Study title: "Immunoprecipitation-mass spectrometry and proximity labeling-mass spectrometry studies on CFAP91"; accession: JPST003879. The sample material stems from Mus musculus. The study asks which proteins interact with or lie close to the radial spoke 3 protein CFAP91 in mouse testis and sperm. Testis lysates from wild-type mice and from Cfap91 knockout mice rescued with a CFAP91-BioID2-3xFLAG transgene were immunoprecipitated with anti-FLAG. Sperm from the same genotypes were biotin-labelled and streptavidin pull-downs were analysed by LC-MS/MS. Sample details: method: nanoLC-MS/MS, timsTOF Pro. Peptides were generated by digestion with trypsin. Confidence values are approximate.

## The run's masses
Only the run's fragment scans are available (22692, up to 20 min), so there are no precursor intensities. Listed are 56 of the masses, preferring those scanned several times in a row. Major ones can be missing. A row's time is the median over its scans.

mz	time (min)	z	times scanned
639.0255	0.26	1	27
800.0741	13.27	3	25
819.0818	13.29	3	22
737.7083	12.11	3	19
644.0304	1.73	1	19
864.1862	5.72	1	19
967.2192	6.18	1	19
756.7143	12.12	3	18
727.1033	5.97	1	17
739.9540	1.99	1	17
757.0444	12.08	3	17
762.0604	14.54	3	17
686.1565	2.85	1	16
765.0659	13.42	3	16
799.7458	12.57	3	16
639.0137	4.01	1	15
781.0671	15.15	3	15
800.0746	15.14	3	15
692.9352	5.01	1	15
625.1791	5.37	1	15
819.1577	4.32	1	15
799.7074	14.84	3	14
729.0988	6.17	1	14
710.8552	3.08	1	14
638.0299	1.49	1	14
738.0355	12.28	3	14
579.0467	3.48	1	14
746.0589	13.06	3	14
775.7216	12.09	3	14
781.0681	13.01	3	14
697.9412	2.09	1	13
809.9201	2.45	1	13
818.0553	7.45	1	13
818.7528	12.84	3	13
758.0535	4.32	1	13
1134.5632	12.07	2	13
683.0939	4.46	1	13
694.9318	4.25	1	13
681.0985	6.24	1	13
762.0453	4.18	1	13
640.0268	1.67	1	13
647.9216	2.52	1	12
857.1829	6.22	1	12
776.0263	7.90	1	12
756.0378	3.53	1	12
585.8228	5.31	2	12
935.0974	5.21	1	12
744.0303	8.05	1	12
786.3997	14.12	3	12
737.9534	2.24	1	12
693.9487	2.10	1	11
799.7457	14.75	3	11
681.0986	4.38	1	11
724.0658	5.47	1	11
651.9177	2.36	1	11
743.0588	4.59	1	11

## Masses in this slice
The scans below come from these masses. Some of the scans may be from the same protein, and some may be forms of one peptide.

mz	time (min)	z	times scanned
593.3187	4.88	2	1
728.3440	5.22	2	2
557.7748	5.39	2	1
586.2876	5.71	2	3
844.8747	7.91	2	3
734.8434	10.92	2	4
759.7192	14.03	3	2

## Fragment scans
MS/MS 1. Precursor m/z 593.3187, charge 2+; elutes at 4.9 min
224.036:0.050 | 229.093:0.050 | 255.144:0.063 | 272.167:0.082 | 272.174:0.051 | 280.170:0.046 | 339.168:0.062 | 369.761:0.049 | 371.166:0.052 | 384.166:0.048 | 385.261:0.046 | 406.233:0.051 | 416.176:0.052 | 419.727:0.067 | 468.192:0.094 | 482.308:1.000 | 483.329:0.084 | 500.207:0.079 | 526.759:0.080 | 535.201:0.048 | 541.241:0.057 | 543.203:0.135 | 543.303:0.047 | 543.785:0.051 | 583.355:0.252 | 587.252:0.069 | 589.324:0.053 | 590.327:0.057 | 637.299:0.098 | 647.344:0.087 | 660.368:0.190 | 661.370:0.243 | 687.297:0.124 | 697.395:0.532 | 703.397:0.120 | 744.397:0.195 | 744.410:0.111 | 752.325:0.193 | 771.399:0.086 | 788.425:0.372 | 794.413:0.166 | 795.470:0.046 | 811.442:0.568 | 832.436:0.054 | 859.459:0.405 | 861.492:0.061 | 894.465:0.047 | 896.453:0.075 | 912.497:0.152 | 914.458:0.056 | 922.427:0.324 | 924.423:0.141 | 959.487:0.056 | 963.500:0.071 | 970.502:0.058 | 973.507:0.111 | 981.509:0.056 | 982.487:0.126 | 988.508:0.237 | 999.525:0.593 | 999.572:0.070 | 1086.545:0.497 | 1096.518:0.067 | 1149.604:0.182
Rank 1: VSSTNNTPIPR
Match confidence: very strong
From: Meiosis-specific coiled-coil domain-containing protein MEIOC (Meioc, A2AG06)
Fragment ions: 482.308 (y4), 999.525 (y9), 811.442 (y7), 697.395 (y6), 1086.545 (y10), 583.355 (y5), 794.413 (y7-NH3), 912.497 (y8), 982.487 (y9-NH3), 687.297 (b7-NH3), 896.453 (b9-H2O), 255.144 (y2-NH3), 914.458 (b9), 981.509 (y9-H2O), 406.233 (y7++), 272.174 (y2), 543.785 (y10++), 229.093 (internal-NN), 894.465 (y8-H2O), 385.261 (y3)

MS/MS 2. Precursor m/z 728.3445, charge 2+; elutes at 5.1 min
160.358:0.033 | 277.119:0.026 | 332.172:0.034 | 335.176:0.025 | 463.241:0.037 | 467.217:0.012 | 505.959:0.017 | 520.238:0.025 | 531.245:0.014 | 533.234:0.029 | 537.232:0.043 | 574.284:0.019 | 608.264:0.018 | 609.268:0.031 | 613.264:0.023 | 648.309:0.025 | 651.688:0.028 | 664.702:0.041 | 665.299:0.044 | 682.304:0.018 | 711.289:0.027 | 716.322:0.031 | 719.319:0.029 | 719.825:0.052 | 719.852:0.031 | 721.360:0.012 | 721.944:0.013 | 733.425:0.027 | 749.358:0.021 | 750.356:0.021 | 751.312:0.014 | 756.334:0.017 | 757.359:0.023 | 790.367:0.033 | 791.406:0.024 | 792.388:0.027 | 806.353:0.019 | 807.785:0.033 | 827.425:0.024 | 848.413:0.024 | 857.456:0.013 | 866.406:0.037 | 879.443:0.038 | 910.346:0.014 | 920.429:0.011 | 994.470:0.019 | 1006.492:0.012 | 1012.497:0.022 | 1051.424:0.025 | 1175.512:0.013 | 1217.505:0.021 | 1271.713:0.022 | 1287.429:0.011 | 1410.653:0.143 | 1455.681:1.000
Rank 1: KFEDATVQSDM[Carbamidomethyl]K
Match confidence: weak
From: Heat shock-related 70 kDa protein 2 (Hspa2, P17156), if the peptide is right
Fragment ions: 1455.681 (parent), 719.825 (parent-NH3++), 665.299 (y5), 537.232 (y4), 335.176 (y2), 520.238 (b4), 791.406 (b7), 1006.492 (b9)

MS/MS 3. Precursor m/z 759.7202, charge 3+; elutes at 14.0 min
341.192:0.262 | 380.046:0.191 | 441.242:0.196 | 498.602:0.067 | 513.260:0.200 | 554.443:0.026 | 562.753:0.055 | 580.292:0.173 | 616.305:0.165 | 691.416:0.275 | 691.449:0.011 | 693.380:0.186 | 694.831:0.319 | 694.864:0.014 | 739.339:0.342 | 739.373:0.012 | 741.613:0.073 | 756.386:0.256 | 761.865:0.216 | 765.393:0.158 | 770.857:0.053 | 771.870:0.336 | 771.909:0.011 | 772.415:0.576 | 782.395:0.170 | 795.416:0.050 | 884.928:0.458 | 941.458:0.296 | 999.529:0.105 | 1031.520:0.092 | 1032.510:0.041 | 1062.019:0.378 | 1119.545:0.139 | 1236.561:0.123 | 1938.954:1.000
Rank 1: GPAIGIDLGTTYSC[Carbamidomethyl]VGVFQHGK
Match confidence: strong
From: Heat shock-related 70 kDa protein 2 (Hspa2, P17156)
Fragment ions: 1938.954 (y18), 772.415 (y7), 884.928 (y16++), 1062.019 (y20++), 941.458 (y17++), 341.192 (y3), 761.865 (y14-H2O++), 1031.520 (y9), 770.857 (y14++)

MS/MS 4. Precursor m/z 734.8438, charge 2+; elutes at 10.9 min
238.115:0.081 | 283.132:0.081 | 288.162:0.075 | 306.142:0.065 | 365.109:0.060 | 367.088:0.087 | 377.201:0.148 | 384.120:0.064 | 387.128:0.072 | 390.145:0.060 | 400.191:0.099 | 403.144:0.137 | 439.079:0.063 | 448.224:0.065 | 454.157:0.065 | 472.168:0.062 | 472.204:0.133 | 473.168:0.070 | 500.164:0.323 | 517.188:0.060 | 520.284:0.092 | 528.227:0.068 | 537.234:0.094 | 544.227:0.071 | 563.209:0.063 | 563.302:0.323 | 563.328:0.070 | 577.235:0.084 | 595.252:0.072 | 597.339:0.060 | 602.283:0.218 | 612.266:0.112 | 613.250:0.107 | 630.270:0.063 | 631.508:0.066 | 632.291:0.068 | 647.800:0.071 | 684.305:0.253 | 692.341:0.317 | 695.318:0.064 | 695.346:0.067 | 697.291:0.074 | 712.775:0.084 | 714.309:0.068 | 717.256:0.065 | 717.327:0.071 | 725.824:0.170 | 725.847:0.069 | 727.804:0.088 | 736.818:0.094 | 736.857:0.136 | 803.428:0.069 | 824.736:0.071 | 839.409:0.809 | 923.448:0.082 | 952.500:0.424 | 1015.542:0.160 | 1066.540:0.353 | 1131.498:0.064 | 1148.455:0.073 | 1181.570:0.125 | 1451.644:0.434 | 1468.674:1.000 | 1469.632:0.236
Rank 1: TGEDNLFESVTEK
Match confidence: very strong
From: Meiosis-specific coiled-coil domain-containing protein MEIOC (Meioc, A2AG06)
Fragment ions: 1468.674 (parent), 839.409 (y7), 952.500 (y8), 1066.540 (y9), 500.164 (b5-NH3), 563.302 (y5), 692.341 (y6), 377.201 (y3), 403.144 (b4), 472.204 (internal-EDNL), 1181.570 (y10), 612.266 (b6-H2O), 613.250 (b6-NH3), 725.847 (parent-H2O++), 630.270 (b6), 517.188 (b5)

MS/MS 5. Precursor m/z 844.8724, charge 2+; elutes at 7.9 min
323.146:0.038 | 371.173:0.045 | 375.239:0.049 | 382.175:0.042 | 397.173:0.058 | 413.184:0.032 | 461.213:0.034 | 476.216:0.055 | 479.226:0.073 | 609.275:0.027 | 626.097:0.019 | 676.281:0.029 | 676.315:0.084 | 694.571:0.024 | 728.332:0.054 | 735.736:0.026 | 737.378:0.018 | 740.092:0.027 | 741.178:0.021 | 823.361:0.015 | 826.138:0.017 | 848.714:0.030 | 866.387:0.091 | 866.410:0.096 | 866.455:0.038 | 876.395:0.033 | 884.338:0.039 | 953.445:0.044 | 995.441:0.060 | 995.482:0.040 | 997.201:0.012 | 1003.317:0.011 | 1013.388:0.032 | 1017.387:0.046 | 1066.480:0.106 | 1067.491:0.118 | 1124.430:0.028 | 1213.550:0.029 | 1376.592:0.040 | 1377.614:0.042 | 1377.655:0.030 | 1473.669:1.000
Rank 1: SQPYFAEGTC[Carbamidomethyl]SSNLK
Match confidence: strong
From: Meiosis-specific coiled-coil domain-containing protein MEIOC (Meioc, A2AG06)
Fragment ions: 1473.669 (y13), 1067.491 (y10 13C), 1066.480 (y10), 866.410 (y8), 676.315 (b6-H2O), 479.226 (internal-PYFA), 995.441 (y9), 476.216 (b4), 728.332 (y13-H2O++), 382.175 (internal-YFA), 1376.592 (y12), 1213.550 (y11), 1124.430 (b10-NH3), 823.361 (b7)

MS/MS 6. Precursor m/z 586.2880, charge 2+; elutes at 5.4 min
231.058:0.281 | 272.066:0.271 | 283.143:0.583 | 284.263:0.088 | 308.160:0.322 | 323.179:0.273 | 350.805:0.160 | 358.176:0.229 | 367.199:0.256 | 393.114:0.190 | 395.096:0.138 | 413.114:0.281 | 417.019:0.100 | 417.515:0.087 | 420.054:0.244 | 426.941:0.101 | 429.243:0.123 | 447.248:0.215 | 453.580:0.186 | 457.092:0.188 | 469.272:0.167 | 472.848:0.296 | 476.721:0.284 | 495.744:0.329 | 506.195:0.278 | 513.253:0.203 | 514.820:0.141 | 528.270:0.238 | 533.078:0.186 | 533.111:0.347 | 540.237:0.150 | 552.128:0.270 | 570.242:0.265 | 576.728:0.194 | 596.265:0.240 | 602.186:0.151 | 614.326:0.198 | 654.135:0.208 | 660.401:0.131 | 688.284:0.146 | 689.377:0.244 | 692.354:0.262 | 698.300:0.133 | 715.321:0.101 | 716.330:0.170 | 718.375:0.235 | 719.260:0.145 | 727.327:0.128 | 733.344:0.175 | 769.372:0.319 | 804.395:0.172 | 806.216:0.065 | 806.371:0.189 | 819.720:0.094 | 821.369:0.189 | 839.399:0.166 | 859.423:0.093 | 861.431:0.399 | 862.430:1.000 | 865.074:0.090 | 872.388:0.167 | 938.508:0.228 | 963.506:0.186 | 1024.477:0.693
Rank 1: FYGDLEKD[Carbamidomethyl]K
Match confidence: weak
Close rivals: FYGDLEK[Carbamidomethyl]DK (very weak)
From: Calreticulin (Calr, P14211), if the peptide is right
Fragment ions, taking the likeliest candidate: 1024.477 (y8), 283.143 (a2), 861.431 (y7), 689.377 (y5), 596.265 (b5), 447.248 (y3), 804.395 (y6), 429.243 (y3-H2O)

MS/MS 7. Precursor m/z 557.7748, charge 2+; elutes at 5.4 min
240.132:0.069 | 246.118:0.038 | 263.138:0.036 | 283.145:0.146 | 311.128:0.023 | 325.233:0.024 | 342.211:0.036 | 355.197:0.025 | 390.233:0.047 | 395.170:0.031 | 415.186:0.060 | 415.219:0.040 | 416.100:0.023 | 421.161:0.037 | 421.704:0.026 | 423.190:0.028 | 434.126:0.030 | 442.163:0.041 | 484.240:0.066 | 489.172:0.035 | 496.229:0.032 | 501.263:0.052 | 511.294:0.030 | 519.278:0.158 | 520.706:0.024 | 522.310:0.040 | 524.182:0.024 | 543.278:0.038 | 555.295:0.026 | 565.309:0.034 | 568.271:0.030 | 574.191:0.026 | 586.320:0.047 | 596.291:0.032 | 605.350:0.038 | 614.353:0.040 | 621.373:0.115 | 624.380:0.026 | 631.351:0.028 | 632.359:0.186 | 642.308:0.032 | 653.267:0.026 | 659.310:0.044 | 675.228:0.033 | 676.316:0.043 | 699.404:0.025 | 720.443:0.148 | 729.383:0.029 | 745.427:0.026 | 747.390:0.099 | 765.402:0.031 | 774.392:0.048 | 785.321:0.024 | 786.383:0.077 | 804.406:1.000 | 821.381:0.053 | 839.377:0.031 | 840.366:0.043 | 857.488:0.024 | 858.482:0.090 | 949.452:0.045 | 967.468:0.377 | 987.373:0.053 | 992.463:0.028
Rank 1: FYGDLEKDK
Match confidence: very strong
From: Calreticulin (Calr, P14211)
Fragment ions: 804.406 (y7), 967.468 (y8), 632.359 (y5), 519.278 (y4), 283.145 (a2), 747.390 (y6), 484.240 (y8++), 501.263 (y4-H2O), 390.233 (y3), 949.452 (y8-H2O), 614.353 (y5-H2O), 729.383 (y6-H2O)

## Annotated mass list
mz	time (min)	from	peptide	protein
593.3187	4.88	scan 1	VSSTNNTPIPR	Meioc
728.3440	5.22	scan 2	KFEDATVQSDM[Carbamidomethyl]K (only a guess)	Hspa2, if the peptide is right
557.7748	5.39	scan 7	FYGDLEKDK	Calr
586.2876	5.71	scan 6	FYGDLEKD[Carbamidomethyl]K (only a guess)	Calr, if the peptide is right
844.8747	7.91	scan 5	SQPYFAEGTC[Carbamidomethyl]SSNLK	Meioc
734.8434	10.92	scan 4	TGEDNLFESVTEK	Meioc
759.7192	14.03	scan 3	GPAIGIDLGTTYSC[Carbamidomethyl]VGVFQHGK	Hspa2

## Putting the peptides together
- Scans 1, 4 and 5: 3 peptides of Meiosis-specific coiled-coil domain-containing protein MEIOC (Meioc, A2AG06). These scans cover residues 153-167, 574-586 and 798-808 of its 965 residues.